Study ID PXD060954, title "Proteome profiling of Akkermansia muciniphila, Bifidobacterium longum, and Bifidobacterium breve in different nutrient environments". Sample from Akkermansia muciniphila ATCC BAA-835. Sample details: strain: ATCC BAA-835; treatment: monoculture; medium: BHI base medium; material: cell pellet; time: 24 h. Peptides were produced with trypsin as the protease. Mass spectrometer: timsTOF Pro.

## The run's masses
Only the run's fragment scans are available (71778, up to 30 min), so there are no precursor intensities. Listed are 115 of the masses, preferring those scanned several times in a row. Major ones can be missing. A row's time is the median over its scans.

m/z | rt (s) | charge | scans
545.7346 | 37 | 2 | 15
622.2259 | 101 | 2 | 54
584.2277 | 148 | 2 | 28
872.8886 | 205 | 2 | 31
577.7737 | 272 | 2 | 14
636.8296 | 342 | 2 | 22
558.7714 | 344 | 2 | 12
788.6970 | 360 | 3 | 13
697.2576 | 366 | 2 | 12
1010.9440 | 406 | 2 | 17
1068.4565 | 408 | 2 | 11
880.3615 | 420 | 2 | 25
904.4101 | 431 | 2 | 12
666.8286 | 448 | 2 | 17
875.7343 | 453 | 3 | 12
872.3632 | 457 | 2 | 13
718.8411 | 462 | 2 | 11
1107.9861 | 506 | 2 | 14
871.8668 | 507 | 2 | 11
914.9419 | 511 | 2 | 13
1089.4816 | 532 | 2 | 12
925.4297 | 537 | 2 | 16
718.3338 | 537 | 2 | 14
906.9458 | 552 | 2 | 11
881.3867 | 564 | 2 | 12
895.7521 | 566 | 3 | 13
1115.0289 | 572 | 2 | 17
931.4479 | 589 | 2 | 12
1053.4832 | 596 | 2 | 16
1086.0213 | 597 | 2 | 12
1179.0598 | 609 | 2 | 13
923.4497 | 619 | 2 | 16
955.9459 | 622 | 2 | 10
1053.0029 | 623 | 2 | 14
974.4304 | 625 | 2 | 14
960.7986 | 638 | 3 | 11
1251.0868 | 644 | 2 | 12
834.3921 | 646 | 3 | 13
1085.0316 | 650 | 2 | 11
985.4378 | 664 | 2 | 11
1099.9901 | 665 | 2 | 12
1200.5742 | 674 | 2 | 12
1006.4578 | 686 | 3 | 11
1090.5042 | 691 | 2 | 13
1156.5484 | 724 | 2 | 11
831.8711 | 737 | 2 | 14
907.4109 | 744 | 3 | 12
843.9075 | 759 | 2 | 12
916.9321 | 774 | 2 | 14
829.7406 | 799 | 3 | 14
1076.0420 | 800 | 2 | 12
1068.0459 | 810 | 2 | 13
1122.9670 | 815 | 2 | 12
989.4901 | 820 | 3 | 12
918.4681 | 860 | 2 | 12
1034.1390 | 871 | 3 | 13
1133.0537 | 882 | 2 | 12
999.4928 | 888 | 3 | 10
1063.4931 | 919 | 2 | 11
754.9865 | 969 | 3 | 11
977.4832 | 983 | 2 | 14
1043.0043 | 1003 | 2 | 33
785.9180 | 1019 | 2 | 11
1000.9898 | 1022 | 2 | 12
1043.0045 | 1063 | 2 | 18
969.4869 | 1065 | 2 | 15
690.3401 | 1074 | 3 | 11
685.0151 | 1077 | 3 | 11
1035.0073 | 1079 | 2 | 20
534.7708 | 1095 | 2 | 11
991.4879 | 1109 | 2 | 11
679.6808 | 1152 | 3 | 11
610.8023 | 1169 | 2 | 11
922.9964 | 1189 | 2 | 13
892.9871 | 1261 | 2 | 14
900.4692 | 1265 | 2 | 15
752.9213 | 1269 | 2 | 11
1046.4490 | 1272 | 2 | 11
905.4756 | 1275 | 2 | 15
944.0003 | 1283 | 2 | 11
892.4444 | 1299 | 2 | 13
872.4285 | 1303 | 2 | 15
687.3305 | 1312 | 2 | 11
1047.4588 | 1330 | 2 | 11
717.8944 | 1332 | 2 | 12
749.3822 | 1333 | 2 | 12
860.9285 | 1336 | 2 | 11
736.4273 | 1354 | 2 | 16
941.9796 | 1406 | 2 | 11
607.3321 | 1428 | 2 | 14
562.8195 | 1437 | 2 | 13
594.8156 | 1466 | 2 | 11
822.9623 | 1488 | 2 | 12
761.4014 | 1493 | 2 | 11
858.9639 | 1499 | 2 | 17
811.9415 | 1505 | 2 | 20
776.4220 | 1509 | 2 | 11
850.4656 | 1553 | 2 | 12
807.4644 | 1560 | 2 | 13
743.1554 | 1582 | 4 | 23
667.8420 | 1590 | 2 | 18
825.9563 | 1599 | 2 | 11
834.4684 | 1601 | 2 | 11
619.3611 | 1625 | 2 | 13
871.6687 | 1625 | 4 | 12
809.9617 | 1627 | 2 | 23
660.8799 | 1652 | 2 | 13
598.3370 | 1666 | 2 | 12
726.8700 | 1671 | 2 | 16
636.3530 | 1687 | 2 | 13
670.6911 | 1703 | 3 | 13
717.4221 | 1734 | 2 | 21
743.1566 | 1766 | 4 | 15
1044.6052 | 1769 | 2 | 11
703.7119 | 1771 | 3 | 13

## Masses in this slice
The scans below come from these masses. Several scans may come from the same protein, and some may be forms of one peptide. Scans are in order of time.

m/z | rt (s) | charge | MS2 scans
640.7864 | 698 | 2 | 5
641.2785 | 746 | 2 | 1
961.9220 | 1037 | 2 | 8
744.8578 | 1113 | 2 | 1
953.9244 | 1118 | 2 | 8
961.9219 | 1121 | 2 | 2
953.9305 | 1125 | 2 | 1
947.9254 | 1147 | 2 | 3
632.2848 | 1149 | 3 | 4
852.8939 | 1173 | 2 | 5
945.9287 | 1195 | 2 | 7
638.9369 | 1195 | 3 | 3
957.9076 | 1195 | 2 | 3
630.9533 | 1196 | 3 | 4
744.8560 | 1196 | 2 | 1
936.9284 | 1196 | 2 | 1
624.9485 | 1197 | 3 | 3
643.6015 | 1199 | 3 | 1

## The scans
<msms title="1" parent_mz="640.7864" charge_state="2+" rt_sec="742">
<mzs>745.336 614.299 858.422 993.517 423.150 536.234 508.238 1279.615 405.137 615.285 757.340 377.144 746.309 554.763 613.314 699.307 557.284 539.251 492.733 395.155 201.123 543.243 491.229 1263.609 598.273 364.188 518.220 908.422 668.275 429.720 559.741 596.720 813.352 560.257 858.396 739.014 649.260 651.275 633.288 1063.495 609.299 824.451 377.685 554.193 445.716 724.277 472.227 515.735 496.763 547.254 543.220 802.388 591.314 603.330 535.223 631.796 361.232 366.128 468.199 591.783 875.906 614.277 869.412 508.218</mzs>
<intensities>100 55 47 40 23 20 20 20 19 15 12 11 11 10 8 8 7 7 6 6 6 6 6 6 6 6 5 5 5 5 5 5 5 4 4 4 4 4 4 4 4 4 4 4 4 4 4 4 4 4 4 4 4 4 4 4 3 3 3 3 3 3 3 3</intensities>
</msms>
Peak labels:
y7 614.299
y8 +M 745.336
y9 +I 858.422
y9^2 429.720
y11^2 +SY 554.763
b4 423.150
b5 +I 536.234
b4-H2O 405.137
b5-H2O 518.220
b6-H2O 649.260
a4 395.155
a5 508.238
internal SYI 364.188
internal DSY 366.128
Best candidate: GDSYIMGS[-18.0106]AANGR - 35% / another sequence or form - 65%
Protein: Outer membrane autotransporter barrel domain protein (Amuc_0687, B2UPY9), if the peptide is right

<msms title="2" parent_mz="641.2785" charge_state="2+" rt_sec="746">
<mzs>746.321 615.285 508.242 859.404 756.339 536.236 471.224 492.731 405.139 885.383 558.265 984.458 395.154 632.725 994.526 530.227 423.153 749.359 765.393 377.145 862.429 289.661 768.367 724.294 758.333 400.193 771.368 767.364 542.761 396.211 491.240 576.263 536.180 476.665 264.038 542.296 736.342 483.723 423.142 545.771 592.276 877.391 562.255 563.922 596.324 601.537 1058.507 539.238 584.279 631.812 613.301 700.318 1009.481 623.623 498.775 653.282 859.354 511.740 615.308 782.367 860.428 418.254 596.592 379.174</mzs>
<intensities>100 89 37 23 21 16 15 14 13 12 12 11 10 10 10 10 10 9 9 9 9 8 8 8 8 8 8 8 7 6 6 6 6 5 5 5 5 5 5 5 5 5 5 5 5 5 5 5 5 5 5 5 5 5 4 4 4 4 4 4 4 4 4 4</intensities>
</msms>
Peak labels:
y4 400.193
y5 +A 471.224
y6 +S 558.265
y7 +G 615.285
y8 +M 746.321
y9 +I 859.404
y10^2 +Y 511.740
b4 423.153
b5 +I 536.236
b7 +MG 724.294
b4-H2O 405.139
a4 395.154
a5 508.242
Best candidate: GDSYIMGSAAN[-17.0265]GR - 70% / another sequence or form - 30%
Protein: Outer membrane autotransporter barrel domain protein (Amuc_0687, B2UPY9), if the peptide is right

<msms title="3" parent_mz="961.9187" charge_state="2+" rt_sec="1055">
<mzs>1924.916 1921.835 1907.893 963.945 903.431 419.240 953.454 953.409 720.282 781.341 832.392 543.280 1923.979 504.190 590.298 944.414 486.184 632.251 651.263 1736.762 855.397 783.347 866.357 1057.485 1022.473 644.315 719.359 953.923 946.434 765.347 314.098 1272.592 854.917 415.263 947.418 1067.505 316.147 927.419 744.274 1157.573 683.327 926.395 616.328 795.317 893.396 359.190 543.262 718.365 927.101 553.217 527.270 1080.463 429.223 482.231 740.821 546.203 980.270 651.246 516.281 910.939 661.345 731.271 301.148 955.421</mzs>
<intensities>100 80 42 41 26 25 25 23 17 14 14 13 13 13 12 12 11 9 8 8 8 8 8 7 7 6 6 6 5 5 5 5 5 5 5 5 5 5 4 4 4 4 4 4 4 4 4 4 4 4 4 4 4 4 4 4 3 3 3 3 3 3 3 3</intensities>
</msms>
Peak labels:
y6 781.341
y7 +Y 944.414
y8 +L 1057.485
y11 +SGA 1272.592
y15 1736.762
y16^2 +D 926.395
b5 504.190
b6 +F 651.263
b8 +SG 795.317
b9 +A 866.357
b5-H2O 486.184
b7-H2O 720.282
precursor-NH3^2 953.409
Best candidate: ADTDTFSGALYGTW[+31.9898]TER - 80% / another sequence or form - 20%
Protein: Outer membrane autotransporter barrel domain protein (Amuc_0687, B2UPY9), if the peptide is right

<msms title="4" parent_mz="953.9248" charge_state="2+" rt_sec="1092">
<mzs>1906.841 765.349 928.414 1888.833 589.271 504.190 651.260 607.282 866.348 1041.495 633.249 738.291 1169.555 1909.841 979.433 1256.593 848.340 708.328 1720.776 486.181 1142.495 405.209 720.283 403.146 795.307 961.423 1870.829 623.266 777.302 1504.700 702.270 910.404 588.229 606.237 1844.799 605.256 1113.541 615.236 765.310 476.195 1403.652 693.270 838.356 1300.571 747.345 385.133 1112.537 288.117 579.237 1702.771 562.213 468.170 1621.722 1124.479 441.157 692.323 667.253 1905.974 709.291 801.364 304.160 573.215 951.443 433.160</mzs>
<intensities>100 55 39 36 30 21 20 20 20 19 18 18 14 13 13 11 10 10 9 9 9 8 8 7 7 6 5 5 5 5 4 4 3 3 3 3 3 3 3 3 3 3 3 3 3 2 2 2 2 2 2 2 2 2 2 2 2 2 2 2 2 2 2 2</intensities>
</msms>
Peak labels:
y2 +ER 304.160
y3 +T 405.209
y4 +W[+15.9949] 607.282
y5 +T 708.328
y6 +G 765.349
y7 +Y 928.414
y8 +L 1041.495
y9 +A 1112.537
y10 +G 1169.555
y11 +S 1256.593
y12 +F 1403.652
y13 +T 1504.700
y15 +TD 1720.776
b3 +ADT 288.117
b4 +D 403.146
b5 +T 504.190
b6 +F 651.260
b7 +S 738.291
b8 +G 795.307
b9 +A 866.348
b10 +L 979.433
b11 +Y 1142.495
b13 +GT 1300.571
y4-H2O 589.271
y6-H2O 747.345
y7-H2O 910.404
y14-H2O^2 801.364
y15-H2O 1702.771
b4-H2O 385.133
b5-H2O 486.181
b6-H2O 633.249
b7-H2O 720.283
b8-H2O 777.302
b9-H2O 848.340
b10-H2O 961.423
b11-H2O 1124.479
a5 476.195
a6 623.266
a9 838.356
a10 951.443
precursor 1906.841
y9 isotope 1113.541
Best candidate: ADTDTFSGALYGTW[+15.9949]TER - 90%
Protein: Outer membrane autotransporter barrel domain protein (Amuc_0687, B2UPY9)

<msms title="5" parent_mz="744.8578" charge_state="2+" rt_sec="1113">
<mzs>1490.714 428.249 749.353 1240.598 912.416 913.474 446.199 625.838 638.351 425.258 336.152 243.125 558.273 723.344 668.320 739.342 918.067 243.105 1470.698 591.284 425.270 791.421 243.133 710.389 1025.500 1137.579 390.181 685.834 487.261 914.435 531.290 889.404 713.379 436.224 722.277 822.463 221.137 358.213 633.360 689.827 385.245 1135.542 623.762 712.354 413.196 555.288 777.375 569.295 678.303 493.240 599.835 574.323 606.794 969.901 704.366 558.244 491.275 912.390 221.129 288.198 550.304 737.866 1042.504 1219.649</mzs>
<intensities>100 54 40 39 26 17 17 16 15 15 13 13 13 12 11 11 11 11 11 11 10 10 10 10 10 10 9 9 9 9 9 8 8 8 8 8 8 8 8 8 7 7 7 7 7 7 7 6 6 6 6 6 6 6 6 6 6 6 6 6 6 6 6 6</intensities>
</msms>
Peak labels:
y4 591.284
y6 +GT 749.353
y7 +Y 912.416
y8 +L 1025.500
y11 +SGA 1240.598
b3 +TFS 336.152
y10-H2O 1135.542
b5-H2O 446.199
a2 221.129
Best candidate: TFSGALYGTWTER - 99%
Protein: Outer membrane autotransporter barrel domain protein (Amuc_0687, B2UPY9)

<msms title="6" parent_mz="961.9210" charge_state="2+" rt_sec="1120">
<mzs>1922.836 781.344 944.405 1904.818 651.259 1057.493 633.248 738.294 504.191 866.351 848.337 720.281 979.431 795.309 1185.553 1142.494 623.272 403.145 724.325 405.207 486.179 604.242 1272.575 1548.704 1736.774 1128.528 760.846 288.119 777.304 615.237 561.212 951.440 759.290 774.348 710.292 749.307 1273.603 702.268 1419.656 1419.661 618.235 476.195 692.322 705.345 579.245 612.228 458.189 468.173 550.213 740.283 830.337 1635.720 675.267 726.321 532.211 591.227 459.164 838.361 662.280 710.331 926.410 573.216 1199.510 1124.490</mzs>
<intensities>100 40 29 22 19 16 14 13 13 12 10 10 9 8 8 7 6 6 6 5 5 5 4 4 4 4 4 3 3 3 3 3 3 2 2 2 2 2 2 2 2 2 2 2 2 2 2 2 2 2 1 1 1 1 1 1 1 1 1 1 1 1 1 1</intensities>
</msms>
Against scan 4, this peptide measures about 15.99 Da heavier. Recurring here: that scan's b5, b6, b7, b8, b9, b10, b11 and y3. Shifted by that mass: scan 4's y4 to 623.272, y5 to 724.325, y6 to 781.344, y7 to 944.405, y8 to 1057.493.
Peak labels:
y3 +TER 405.207
y4 +W[+31.9898] 623.272
y5 +T 724.325
y6 +G 781.344
y7 +Y 944.405
y8 +L 1057.493
y9 +A 1128.528
y10 +G 1185.553
y11 +S 1272.575
y12 +F 1419.656
y12^2 710.331
y13^2 +T 760.846
y14 +D 1635.720
y15 +T 1736.774
y16^2 +D 926.410
b3 +ADT 288.119
b4 +D 403.145
b5 +T 504.191
b6 +F 651.259
b7 +S 738.294
b8 +G 795.309
b9 +A 866.351
b10 +L 979.431
b11 +Y 1142.494
b12 +G 1199.510
b5-H2O 486.179
b6-H2O 633.248
b7-H2O 720.281
b8-H2O 777.304
b9-H2O 848.337
b11-H2O 1124.490
a5 476.195
a7 710.292
a10 951.440
precursor 1922.836
internal TW[+31.9898]TE 550.213
Best candidate: ADTDTFSGALYGTW[+31.9898]TER - 90%
Protein: Outer membrane autotransporter barrel domain protein (Amuc_0687, B2UPY9)

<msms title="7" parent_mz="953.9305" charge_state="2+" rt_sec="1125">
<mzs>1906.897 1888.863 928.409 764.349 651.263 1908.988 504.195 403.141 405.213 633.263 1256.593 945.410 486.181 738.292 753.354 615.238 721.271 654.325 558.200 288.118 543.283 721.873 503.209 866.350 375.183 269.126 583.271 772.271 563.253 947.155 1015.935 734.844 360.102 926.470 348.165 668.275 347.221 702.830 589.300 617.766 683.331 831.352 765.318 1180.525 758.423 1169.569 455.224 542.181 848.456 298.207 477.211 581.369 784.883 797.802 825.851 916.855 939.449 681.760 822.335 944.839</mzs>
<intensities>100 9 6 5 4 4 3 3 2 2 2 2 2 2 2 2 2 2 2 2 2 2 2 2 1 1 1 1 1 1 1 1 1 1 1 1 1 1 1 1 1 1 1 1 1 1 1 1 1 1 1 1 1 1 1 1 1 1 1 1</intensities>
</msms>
Peak labels:
y3 +TER 405.213
y7 928.409
y10 +GAL 1169.569
y11 +S 1256.593
b3 +ADT 288.118
b4 +D 403.141
b5 +T 504.195
b6 +F 651.263
b7 +S 738.292
b9 +GA 866.350
b5-H2O 486.181
b6-H2O 633.263
precursor-NH3^2 945.410
Best candidate: ADTDTFSGALYGTW[+15.9949]TER - 35% / another sequence or form - 65%
Protein: Outer membrane autotransporter barrel domain protein (Amuc_0687, B2UPY9), if the peptide is right

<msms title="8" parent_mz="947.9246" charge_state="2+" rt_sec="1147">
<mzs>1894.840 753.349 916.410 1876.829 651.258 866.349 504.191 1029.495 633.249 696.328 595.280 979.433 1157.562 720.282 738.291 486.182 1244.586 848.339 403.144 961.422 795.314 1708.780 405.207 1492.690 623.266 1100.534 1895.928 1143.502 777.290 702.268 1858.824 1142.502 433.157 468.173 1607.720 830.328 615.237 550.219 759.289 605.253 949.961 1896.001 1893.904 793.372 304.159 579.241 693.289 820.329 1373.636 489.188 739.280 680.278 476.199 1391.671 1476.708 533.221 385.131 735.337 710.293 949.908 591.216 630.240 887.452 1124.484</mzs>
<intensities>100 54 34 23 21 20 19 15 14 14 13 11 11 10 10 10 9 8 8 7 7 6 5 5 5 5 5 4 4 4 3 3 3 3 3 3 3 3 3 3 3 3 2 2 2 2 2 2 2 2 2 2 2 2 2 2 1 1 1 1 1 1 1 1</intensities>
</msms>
Relative to scan 4, the neutral mass is about 12.00 Da lighter. Shared peaks include that scan's b6, b7, b8, b9, b10, b11, y2 and y3. Shifted by that mass: that scan's y4 to 595.280, y5 to 696.328, y6 to 753.349, y7 to 916.410, y8 to 1029.495.
Peak labels:
y2 +ER 304.159
y3 +T 405.207
y4 +W[+3.9949] 595.280
y5 +T 696.328
y6 +G 753.349
y7 +Y 916.410
y8 +L 1029.495
y9 +A 1100.534
y10 +G 1157.562
y11 +S 1244.586
y13 +TF 1492.690
y14 +D 1607.720
y15 +T 1708.780
b4 403.144
b5 +T 504.191
b6 +F 651.258
b7 +S 738.291
b8 +G 795.314
b9 +A 866.349
b10 +L 979.433
b11 +Y 1142.502
y6-H2O 735.337
y12-H2O 1373.636
b4-H2O 385.131
b5-H2O 486.182
b6-H2O 633.249
b7-H2O 720.282
b9-H2O 848.339
b10-H2O 961.422
b11-H2O 1124.484
a5 476.199
a6 623.266
a7 710.293
precursor 1894.840
internal DTDT 433.157
b11 isotope 1143.502
Best candidate: ADTDTFSGALYGTW[+3.9949]TER - 90%
Protein: Outer membrane autotransporter barrel domain protein (Amuc_0687, B2UPY9)

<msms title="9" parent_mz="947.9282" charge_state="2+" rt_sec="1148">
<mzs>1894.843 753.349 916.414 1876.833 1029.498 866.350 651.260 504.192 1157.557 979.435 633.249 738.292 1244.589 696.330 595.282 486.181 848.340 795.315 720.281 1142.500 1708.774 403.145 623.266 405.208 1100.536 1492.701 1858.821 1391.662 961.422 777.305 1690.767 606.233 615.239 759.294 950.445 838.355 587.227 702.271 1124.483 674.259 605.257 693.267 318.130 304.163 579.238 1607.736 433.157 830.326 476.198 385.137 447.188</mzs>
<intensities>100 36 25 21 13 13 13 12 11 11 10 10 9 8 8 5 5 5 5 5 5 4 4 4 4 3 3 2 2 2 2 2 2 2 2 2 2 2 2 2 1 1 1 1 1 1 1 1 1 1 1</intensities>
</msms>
The same precursor as scan 8 and at about the same time. The peaks in common include that scan's y7, y8, y9, y10, y11, y13, y14 and y15.
Peak labels:
y2 +ER 304.163
y3 +T 405.208
y4 +W[+3.9949] 595.282
y5 +T 696.330
y6 +G 753.349
y7 +Y 916.414
y8 +L 1029.498
y9 +A 1100.536
y10 +G 1157.557
y11 +S 1244.589
y12 +F 1391.662
y13 +T 1492.701
y14 +D 1607.736
y15 +T 1708.774
b4 403.145
b5 +T 504.192
b6 +F 651.260
b7 +S 738.292
b8 +G 795.315
b9 +A 866.350
b10 +L 979.435
b11 +Y 1142.500
y15-H2O 1690.767
b4-H2O 385.137
b5-H2O 486.181
b6-H2O 633.249
b7-H2O 720.281
b8-H2O 777.305
b9-H2O 848.340
b10-H2O 961.422
b11-H2O 1124.483
a5 476.198
a6 623.266
a9 838.355
precursor 1894.843
internal TDT 318.130
internal DTDT 433.157
Best candidate: ADTDTFSGALYGTW[+3.9949]TER - 90%
Protein: Outer membrane autotransporter barrel domain protein (Amuc_0687, B2UPY9)

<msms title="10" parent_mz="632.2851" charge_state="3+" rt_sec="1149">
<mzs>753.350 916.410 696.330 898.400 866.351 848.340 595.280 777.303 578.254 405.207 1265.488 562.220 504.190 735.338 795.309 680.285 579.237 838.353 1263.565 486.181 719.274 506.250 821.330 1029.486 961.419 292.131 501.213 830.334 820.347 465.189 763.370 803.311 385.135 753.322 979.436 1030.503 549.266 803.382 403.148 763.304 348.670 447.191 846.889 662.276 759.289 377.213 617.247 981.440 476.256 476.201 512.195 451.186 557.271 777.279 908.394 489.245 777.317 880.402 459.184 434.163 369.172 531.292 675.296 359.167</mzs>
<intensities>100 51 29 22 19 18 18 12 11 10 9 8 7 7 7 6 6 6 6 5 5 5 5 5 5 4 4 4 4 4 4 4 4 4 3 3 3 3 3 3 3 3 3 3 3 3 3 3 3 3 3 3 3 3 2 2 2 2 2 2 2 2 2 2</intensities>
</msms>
Same neutral mass as scan 8, in a different charge state and at about the same time. Recurring here: that scan's b9, b10, y3, y4, y5, y6, y7 and y8.
Peak labels:
y3 +TER 405.207
y4 +W[+3.9949] 595.280
y5 +T 696.330
y5^2 348.670
y6 +G 753.350
y7 +Y 916.410
y8 +L 1029.486
b4 403.148
b5 +T 504.190
b8 +FSG 795.309
b9 +A 866.351
b10 +L 979.436
y4-NH3 578.254
y6-H2O 735.338
y7-H2O 898.400
y8-H2O^2 506.250
b4-H2O 385.135
b5-H2O 486.181
b8-H2O 777.303
b9-H2O 848.340
b10-H2O 961.419
a9 838.353
Best candidate: ADTDTFSGALYGTW[+3.9949]TER - 90%
Protein: Outer membrane autotransporter barrel domain protein (Amuc_0687, B2UPY9)

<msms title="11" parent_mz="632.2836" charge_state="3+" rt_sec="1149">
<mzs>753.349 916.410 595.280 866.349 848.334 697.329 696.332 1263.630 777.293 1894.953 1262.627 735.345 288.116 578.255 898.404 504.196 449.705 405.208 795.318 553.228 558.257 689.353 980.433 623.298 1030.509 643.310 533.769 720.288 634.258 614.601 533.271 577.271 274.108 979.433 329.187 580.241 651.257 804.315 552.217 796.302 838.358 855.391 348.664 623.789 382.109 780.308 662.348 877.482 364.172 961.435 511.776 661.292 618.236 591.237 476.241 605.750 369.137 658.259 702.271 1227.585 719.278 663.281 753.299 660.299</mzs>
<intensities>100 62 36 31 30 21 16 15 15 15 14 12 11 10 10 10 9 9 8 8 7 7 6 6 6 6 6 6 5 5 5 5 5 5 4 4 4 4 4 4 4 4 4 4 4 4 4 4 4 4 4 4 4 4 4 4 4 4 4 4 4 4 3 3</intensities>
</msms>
Same precursor as scan 10 and at about the same time. Shared peaks include scan 10's b9, b10, y3, y4, y5, y5^2, y6 and y7.
Peak labels:
y3 +TER 405.208
y4 +W[+3.9949] 595.280
y5 +T 696.332
y5^2 348.664
y6 +G 753.349
y7 +Y 916.410
b3 +ADT 288.116
b5 +DT 504.196
b6 +F 651.257
b8 +SG 795.318
b9 +A 866.349
b10 +L 979.433
y4-H2O 577.271
y4-NH3 578.255
y6-H2O 735.345
y7-H2O 898.404
y7-H2O^2 449.705
b7-H2O 720.288
b8-H2O 777.293
b9-H2O 848.334
b10-H2O 961.435
a9 838.358
Best candidate: ADTDTFSGALYGTW[+3.9949]TER - 90%
Protein: Outer membrane autotransporter barrel domain protein (Amuc_0687, B2UPY9)

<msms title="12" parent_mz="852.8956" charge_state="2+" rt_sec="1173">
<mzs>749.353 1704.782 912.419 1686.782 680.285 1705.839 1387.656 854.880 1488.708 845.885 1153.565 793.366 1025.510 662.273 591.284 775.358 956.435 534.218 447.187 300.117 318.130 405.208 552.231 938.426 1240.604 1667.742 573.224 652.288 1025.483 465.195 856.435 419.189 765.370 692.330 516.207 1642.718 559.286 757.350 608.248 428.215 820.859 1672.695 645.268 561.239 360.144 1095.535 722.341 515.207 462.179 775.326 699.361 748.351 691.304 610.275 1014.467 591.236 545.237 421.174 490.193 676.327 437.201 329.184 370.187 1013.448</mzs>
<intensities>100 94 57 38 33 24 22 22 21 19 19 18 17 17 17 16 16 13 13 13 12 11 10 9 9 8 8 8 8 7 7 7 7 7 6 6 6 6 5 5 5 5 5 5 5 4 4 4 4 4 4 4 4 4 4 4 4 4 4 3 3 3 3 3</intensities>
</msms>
Against scan 5, the neutral mass is about 216.08 Da heavier. Recurring here: scan 5's y4, y6, y7, y8 and y11. Moved by the same mass: scan 5's b3 to 552.231 (b5 here).
Peak labels:
y3 +TER 405.208
y4 +W 591.284
y5 +T 692.330
y6 +G 749.353
y7 +Y 912.419
y8 +L 1025.510
y10 +GA 1153.565
y11 +S 1240.604
y12 +F 1387.656
y13 +T 1488.708
b3 +TDT 318.130
b4 +F 465.195
b5 +S 552.231
b7 +GA 680.285
b8 +L 793.366
b9 +Y 956.435
b10 +G 1013.448
b3-H2O 300.117
b4-H2O 447.187
b5-H2O 534.218
b6-H2O 591.236
b7-H2O 662.273
b8-H2O 775.358
b9-H2O 938.426
a4 437.201
a7 652.288
precursor 1704.782
Best candidate: TDTFSGALYGTWTER - 99%
Protein: Outer membrane autotransporter barrel domain protein (Amuc_0687, B2UPY9)

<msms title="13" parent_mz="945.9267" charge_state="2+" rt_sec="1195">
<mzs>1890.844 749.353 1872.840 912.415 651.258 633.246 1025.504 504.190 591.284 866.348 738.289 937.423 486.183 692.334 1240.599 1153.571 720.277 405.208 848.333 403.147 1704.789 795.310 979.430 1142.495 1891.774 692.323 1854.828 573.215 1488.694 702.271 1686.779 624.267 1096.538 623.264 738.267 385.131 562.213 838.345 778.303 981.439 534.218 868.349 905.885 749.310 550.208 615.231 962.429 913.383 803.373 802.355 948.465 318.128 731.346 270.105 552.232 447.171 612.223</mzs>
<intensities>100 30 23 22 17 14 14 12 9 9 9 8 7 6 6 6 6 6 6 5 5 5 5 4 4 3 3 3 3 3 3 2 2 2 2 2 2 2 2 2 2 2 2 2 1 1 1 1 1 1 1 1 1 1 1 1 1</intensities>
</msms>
Relative to scan 11, this peptide measures about 3.99 Da lighter. Shared peaks include that scan's b5, b6, b8, b9, b10 and y3. Shifted by that mass: scan 11's y4 to 591.284, y5 to 692.334, y6 to 749.353, y7 to 912.415.
Peak labels:
y3 +TER 405.208
y4 +W 591.284
y5 +T 692.334
y6 +G 749.353
y7 +Y 912.415
y8 +L 1025.504
y9 +A 1096.538
y10 +G 1153.571
y11 +S 1240.599
y13 +TF 1488.694
y15 +TD 1704.789
b4 403.147
b5 +T 504.190
b6 +F 651.258
b7 +S 738.289
b8 +G 795.310
b9 +A 866.348
b10 +L 979.430
b11 +Y 1142.495
y6-H2O 731.346
y15-H2O 1686.779
b3-H2O 270.105
b4-H2O 385.131
b5-H2O 486.183
b6-H2O 633.246
b7-H2O 720.277
b9-H2O 848.333
a6 623.264
precursor 1890.844
internal TDT 318.128
Best candidate: ADTDTFSGALYGTWTER - 99%
Protein: Outer membrane autotransporter barrel domain protein (Amuc_0687, B2UPY9)

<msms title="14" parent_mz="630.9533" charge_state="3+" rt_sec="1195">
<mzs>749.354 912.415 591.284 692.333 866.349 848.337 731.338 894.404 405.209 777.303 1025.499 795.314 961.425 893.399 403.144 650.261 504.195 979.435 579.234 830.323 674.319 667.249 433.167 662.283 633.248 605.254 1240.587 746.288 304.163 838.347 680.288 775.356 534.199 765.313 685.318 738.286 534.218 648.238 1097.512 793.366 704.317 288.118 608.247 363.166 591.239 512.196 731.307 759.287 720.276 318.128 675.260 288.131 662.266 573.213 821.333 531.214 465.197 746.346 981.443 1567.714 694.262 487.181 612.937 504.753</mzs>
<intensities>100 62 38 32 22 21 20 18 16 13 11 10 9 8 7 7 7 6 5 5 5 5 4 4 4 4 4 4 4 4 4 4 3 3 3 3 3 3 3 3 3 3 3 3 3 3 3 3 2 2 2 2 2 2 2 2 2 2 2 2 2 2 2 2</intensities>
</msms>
The same neutral mass as scan 13, at another charge and at about the same time. Shared peaks include that scan's b10, y3, y4, y5, y6, y7, y8 and y11.
Peak labels:
y2 +ER 304.163
y3 +T 405.209
y4 +W 591.284
y5 +T 692.333
y6 +G 749.354
y7 +Y 912.415
y8 +L 1025.499
y11 +SGA 1240.587
b3 +ADT 288.118
b4 +D 403.144
b5 +T 504.195
b7 +FS 738.286
b8 +G 795.314
b9 +A 866.349
b10 +L 979.435
y5-H2O 674.319
y6-H2O 731.338
y7-H2O 894.404
y12-H2O^2 685.318
y14-H2O^2 793.366
b6-H2O 633.248
b7-H2O 720.276
b8-H2O 777.303
b9-H2O 848.337
b10-H2O 961.425
internal TW 288.131
internal TDT 318.128
internal FSGA 363.166
internal TDTF 465.197
Best candidate: ADTDTFSGALYGTWTER - 99%
Protein: Outer membrane autotransporter barrel domain protein (Amuc_0687, B2UPY9)

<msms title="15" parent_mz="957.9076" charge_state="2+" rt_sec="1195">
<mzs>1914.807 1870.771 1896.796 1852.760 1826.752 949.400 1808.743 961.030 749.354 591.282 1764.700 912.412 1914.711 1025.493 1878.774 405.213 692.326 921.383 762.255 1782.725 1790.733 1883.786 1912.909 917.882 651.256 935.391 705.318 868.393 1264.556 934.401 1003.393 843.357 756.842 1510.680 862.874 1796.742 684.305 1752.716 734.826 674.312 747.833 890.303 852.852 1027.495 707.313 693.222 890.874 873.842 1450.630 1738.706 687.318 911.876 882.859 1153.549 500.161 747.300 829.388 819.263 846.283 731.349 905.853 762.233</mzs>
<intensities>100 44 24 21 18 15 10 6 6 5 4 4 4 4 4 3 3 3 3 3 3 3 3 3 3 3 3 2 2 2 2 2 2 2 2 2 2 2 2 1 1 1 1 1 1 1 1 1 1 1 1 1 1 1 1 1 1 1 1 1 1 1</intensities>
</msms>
Peak labels: none
Best candidate: no confident match

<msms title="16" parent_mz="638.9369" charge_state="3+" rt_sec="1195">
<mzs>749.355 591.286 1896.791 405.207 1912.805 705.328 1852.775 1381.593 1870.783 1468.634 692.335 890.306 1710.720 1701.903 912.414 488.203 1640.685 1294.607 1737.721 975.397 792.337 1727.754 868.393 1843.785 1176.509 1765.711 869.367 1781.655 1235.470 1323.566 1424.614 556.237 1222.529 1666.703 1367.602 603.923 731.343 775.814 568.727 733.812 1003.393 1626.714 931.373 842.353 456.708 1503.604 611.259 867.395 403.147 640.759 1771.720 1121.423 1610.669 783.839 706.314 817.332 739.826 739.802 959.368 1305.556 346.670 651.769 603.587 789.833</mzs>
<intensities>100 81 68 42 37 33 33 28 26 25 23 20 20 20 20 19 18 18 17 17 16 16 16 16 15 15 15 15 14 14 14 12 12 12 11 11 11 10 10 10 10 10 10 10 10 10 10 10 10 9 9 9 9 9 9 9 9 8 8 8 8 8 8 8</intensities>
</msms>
Peak labels: none
Best candidate: no reliable match

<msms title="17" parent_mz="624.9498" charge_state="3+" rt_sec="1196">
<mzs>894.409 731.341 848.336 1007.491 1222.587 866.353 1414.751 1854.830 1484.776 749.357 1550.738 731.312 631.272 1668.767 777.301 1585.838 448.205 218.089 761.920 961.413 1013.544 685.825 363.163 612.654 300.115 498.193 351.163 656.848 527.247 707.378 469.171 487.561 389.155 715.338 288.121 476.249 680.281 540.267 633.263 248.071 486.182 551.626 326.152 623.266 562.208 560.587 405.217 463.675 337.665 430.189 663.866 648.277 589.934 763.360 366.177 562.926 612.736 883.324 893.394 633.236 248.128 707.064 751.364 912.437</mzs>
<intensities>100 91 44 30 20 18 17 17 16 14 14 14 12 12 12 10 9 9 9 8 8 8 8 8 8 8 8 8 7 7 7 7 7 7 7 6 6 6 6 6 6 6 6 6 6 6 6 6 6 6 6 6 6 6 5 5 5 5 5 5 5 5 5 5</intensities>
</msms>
Peak labels: none
Best candidate: unidentified

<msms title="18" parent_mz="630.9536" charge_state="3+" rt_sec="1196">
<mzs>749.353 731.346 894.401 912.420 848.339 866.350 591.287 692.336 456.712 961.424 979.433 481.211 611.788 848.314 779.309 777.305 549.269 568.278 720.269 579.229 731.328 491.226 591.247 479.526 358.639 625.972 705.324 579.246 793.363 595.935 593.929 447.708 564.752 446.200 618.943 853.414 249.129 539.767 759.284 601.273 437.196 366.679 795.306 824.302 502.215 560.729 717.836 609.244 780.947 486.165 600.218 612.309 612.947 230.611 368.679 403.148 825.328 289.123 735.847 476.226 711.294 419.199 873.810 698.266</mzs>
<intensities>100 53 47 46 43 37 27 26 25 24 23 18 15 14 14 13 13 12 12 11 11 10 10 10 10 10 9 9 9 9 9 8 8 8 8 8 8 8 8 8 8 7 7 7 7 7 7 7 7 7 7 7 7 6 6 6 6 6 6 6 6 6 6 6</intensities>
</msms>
Same neutral mass as scan 13, in a different charge state and at about the same time. Shared peaks include that scan's b4, b8, b9, b10, y4, y5, y6 and y7.
Peak labels:
y4 591.287
y5 +T 692.336
y6 +G 749.353
y7 +Y 912.420
y7^2 456.712
b4 403.148
b8 795.306
b9 +A 866.350
b10 +L 979.433
y6-H2O 731.346
y7-H2O 894.401
y7-H2O^2 447.708
y9-H2O^2 539.767
y10-H2O^2 568.278
y11-H2O^2 611.788
y13-H2O^2 735.847
y14-H2O^2 793.363
b8-H2O 777.305
b9-H2O 848.339
b10-H2O 961.424
internal GTWT 446.200
Best candidate: ADTDTFSGALYGTWTER - 90%
Protein: Outer membrane autotransporter barrel domain protein (Amuc_0687, B2UPY9)

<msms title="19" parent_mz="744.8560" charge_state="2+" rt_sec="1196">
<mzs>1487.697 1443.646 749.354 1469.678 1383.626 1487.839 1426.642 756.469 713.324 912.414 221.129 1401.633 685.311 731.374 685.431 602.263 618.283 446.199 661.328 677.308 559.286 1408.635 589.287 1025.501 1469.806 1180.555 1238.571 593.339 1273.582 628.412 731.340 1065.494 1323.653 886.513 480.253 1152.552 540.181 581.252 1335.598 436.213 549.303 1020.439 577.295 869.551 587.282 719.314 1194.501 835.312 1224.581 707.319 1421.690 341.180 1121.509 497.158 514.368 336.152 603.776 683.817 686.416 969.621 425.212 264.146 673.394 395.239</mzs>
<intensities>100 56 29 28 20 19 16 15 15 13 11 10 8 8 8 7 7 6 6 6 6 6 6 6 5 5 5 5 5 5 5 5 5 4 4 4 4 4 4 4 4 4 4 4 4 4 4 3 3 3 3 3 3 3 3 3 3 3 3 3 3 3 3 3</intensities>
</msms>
The same precursor as scan 5. The peaks in common include scan 5's b3, y6, y7 and y8.
Peak labels:
y6 749.354
y7 +Y 912.414
y8 +L 1025.501
b3 +TFS 336.152
b6 +GAL 577.295
y6-H2O 731.340
b5-H2O 446.199
b6-H2O 559.286
a2 221.129
a6 549.303
Best candidate: TFSGALYGTWTER - 80% / another sequence or form - 20%
Protein: Outer membrane autotransporter barrel domain protein (Amuc_0687, B2UPY9), if the peptide is right

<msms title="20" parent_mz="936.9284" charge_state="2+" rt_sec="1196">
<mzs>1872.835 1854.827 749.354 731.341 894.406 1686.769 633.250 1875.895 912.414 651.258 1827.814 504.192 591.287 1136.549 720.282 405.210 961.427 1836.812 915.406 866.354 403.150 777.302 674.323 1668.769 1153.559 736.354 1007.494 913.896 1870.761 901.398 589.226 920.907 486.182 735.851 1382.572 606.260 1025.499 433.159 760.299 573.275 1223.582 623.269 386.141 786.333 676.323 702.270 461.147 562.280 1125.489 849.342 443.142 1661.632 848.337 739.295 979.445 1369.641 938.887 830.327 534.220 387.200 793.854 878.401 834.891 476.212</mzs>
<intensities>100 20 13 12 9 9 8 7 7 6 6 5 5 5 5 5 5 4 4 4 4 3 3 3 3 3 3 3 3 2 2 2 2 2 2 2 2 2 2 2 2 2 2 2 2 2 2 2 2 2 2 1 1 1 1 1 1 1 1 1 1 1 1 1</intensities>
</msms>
Against scan 14, this peptide measures about 18.00 Da lighter. The peaks in common include scan 14's b5, y3, y4, y6, y7 and y8. Moved by the same mass: that scan's b7 to 720.282, b8 to 777.302, b9 to 848.337, b10 to 961.427.
Peak labels:
y3 +TER 405.210
y4 +W 591.287
y6 +GT 749.354
y7 +Y 912.414
y8 +L 1025.499
y10 +GA 1153.559
y12 +FS[-18.0106] 1369.641
y13^2 +T 735.851
y15 +TD 1686.769
y16^2 +D 901.398
b5 504.192
b6 +F 651.258
b7 +S[-18.0106] 720.282
b8 +G 777.302
b9 +A 848.337
b10 +L 961.427
y3-H2O 387.200
y4-H2O 573.275
y5-H2O 674.323
y6-H2O 731.341
y7-H2O 894.406
y8-H2O 1007.494
y12-H2O^2 676.323
y15-H2O 1668.769
y15-H2O^2 834.891
b5-H2O 486.182
b6-H2O 633.250
b7-H2O 702.270
b9-H2O 830.327
precursor 1872.835
y13^2 isotope 736.354
b9 isotope 849.342
Best candidate: ADTDTFS[-18.0106]GALYGTWTER - 90%
Protein: Outer membrane autotransporter barrel domain protein (Amuc_0687, B2UPY9)

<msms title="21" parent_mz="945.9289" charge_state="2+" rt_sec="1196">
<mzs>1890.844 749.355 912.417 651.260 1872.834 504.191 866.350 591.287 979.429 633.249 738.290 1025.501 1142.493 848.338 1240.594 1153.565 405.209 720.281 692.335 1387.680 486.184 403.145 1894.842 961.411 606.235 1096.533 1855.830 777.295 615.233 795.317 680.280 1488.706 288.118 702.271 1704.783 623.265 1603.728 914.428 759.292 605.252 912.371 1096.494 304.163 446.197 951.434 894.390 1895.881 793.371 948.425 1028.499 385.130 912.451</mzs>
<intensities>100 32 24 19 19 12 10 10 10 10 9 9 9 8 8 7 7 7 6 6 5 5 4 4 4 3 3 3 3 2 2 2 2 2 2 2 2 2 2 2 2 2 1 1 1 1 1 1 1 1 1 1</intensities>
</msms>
Same neutral mass as scan 18, at another charge and at about the same time. The peaks in common include that scan's b4, b8, b9, b10, y4, y5, y6 and y7.
Peak labels:
y2 +ER 304.163
y3 +T 405.209
y4 +W 591.287
y5 +T 692.335
y6 +G 749.355
y7 +Y 912.417
y8 +L 1025.501
y9 +A 1096.533
y10 +G 1153.565
y11 +S 1240.594
y13 +TF 1488.706
y14 +D 1603.728
y15 +T 1704.783
b3 +ADT 288.118
b4 +D 403.145
b5 +T 504.191
b6 +F 651.260
b7 +S 738.290
b8 +G 795.317
b9 +A 866.350
b10 +L 979.429
b11 +Y 1142.493
y14-H2O^2 793.371
b4-H2O 385.130
b5-H2O 486.184
b6-H2O 633.249
b7-H2O 720.281
b8-H2O 777.295
b9-H2O 848.338
a6 623.265
a10 951.434
precursor 1890.844
Best candidate: ADTDTFSGALYGTWTER - 99%
Protein: Outer membrane autotransporter barrel domain protein (Amuc_0687, B2UPY9)

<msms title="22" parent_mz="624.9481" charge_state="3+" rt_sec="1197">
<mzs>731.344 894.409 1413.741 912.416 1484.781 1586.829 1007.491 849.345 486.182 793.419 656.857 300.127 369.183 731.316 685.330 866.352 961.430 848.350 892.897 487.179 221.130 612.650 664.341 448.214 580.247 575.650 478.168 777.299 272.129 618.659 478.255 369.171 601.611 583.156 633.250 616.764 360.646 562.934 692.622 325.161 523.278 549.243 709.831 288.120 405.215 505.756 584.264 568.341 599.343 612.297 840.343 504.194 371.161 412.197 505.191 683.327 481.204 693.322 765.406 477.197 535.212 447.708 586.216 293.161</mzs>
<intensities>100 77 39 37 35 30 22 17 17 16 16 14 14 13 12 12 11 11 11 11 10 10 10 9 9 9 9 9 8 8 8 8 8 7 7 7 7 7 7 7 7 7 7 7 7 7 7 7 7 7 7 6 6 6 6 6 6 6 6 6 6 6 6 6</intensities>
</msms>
Peak labels:
y3 +TER 405.215
y6 +GT[-18.0106]W 731.344
y7 +Y 894.409
y7^2 447.708
y8 +L 1007.491
y12^2 685.330
b3 +ADT 288.120
b5 +DT 504.194
b9 866.352
y16-NH3^2 892.897
b5-H2O 486.182
b6-H2O 633.250
b8-H2O 777.299
b9-H2O 848.350
b10-H2O 961.430
Best candidate: ADTDTFSGALYGT[-18.0106]WTER - 30% / ADTDTFSGALYGTWT[-18.0106]ER - 5% / another sequence or form - 65%
Protein: Outer membrane autotransporter barrel domain protein (Amuc_0687, B2UPY9), if the peptide is right

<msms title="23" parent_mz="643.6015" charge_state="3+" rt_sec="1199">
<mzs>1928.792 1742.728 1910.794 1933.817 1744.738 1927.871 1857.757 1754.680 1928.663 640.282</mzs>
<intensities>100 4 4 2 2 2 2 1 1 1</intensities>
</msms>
Peak labels: none
Best candidate: no reliable match

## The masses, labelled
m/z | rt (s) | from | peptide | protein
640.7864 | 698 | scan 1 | GDSYIMGS[-18.0106]AANGR (only a guess) | Outer membrane autotransporter barrel domain protein (B2UPY9), if the peptide is right
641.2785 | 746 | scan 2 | GDSYIMGSAAN[-17.0265]GR (uncertain) | Outer membrane autotransporter barrel domain protein (B2UPY9), if the peptide is right
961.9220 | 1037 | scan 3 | ADTDTFSGALYGTW[+31.9898]TER (uncertain) | Outer membrane autotransporter barrel domain protein (B2UPY9), if the peptide is right
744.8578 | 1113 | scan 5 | TFSGALYGTWTER | Outer membrane autotransporter barrel domain protein (B2UPY9)
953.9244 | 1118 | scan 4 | ADTDTFSGALYGTW[+15.9949]TER | Outer membrane autotransporter barrel domain protein (B2UPY9)
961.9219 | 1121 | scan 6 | ADTDTFSGALYGTW[+31.9898]TER | Outer membrane autotransporter barrel domain protein (B2UPY9)
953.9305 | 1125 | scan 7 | ADTDTFSGALYGTW[+15.9949]TER (only a guess) | Outer membrane autotransporter barrel domain protein (B2UPY9), if the peptide is right
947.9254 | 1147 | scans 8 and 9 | ADTDTFSGALYGTW[+3.9949]TER | Outer membrane autotransporter barrel domain protein (B2UPY9)
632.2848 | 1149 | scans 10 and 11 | ADTDTFSGALYGTW[+3.9949]TER | Outer membrane autotransporter barrel domain protein (B2UPY9)
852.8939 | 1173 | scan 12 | TDTFSGALYGTWTER | Outer membrane autotransporter barrel domain protein (B2UPY9)
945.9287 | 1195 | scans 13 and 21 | ADTDTFSGALYGTWTER | Outer membrane autotransporter barrel domain protein (B2UPY9)
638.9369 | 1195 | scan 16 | unknown | -
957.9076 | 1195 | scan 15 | unknown | -
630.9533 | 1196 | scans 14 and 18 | ADTDTFSGALYGTWTER | Outer membrane autotransporter barrel domain protein (B2UPY9)
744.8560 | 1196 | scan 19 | TFSGALYGTWTER (uncertain) | Outer membrane autotransporter barrel domain protein (B2UPY9), if the peptide is right
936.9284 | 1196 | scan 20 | ADTDTFS[-18.0106]GALYGTWTER | Outer membrane autotransporter barrel domain protein (B2UPY9)
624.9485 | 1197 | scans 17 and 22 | ADTDTFSGALYGT[-18.0106]WTER (only a guess) | Outer membrane autotransporter barrel domain protein (B2UPY9), if the peptide is right
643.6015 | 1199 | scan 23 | unknown | -

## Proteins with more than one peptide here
- Scans 4, 5, 6, 8, 9, 10, 11, 12, 13, 14, 18, 20 and 21: 3 peptides of Outer membrane autotransporter barrel domain protein (Amuc_0687, B2UPY9). These scans cover residues 885-901 of its 1044 residues. Scans 1, 2, 3, 7, 19 and 22 may belong here too.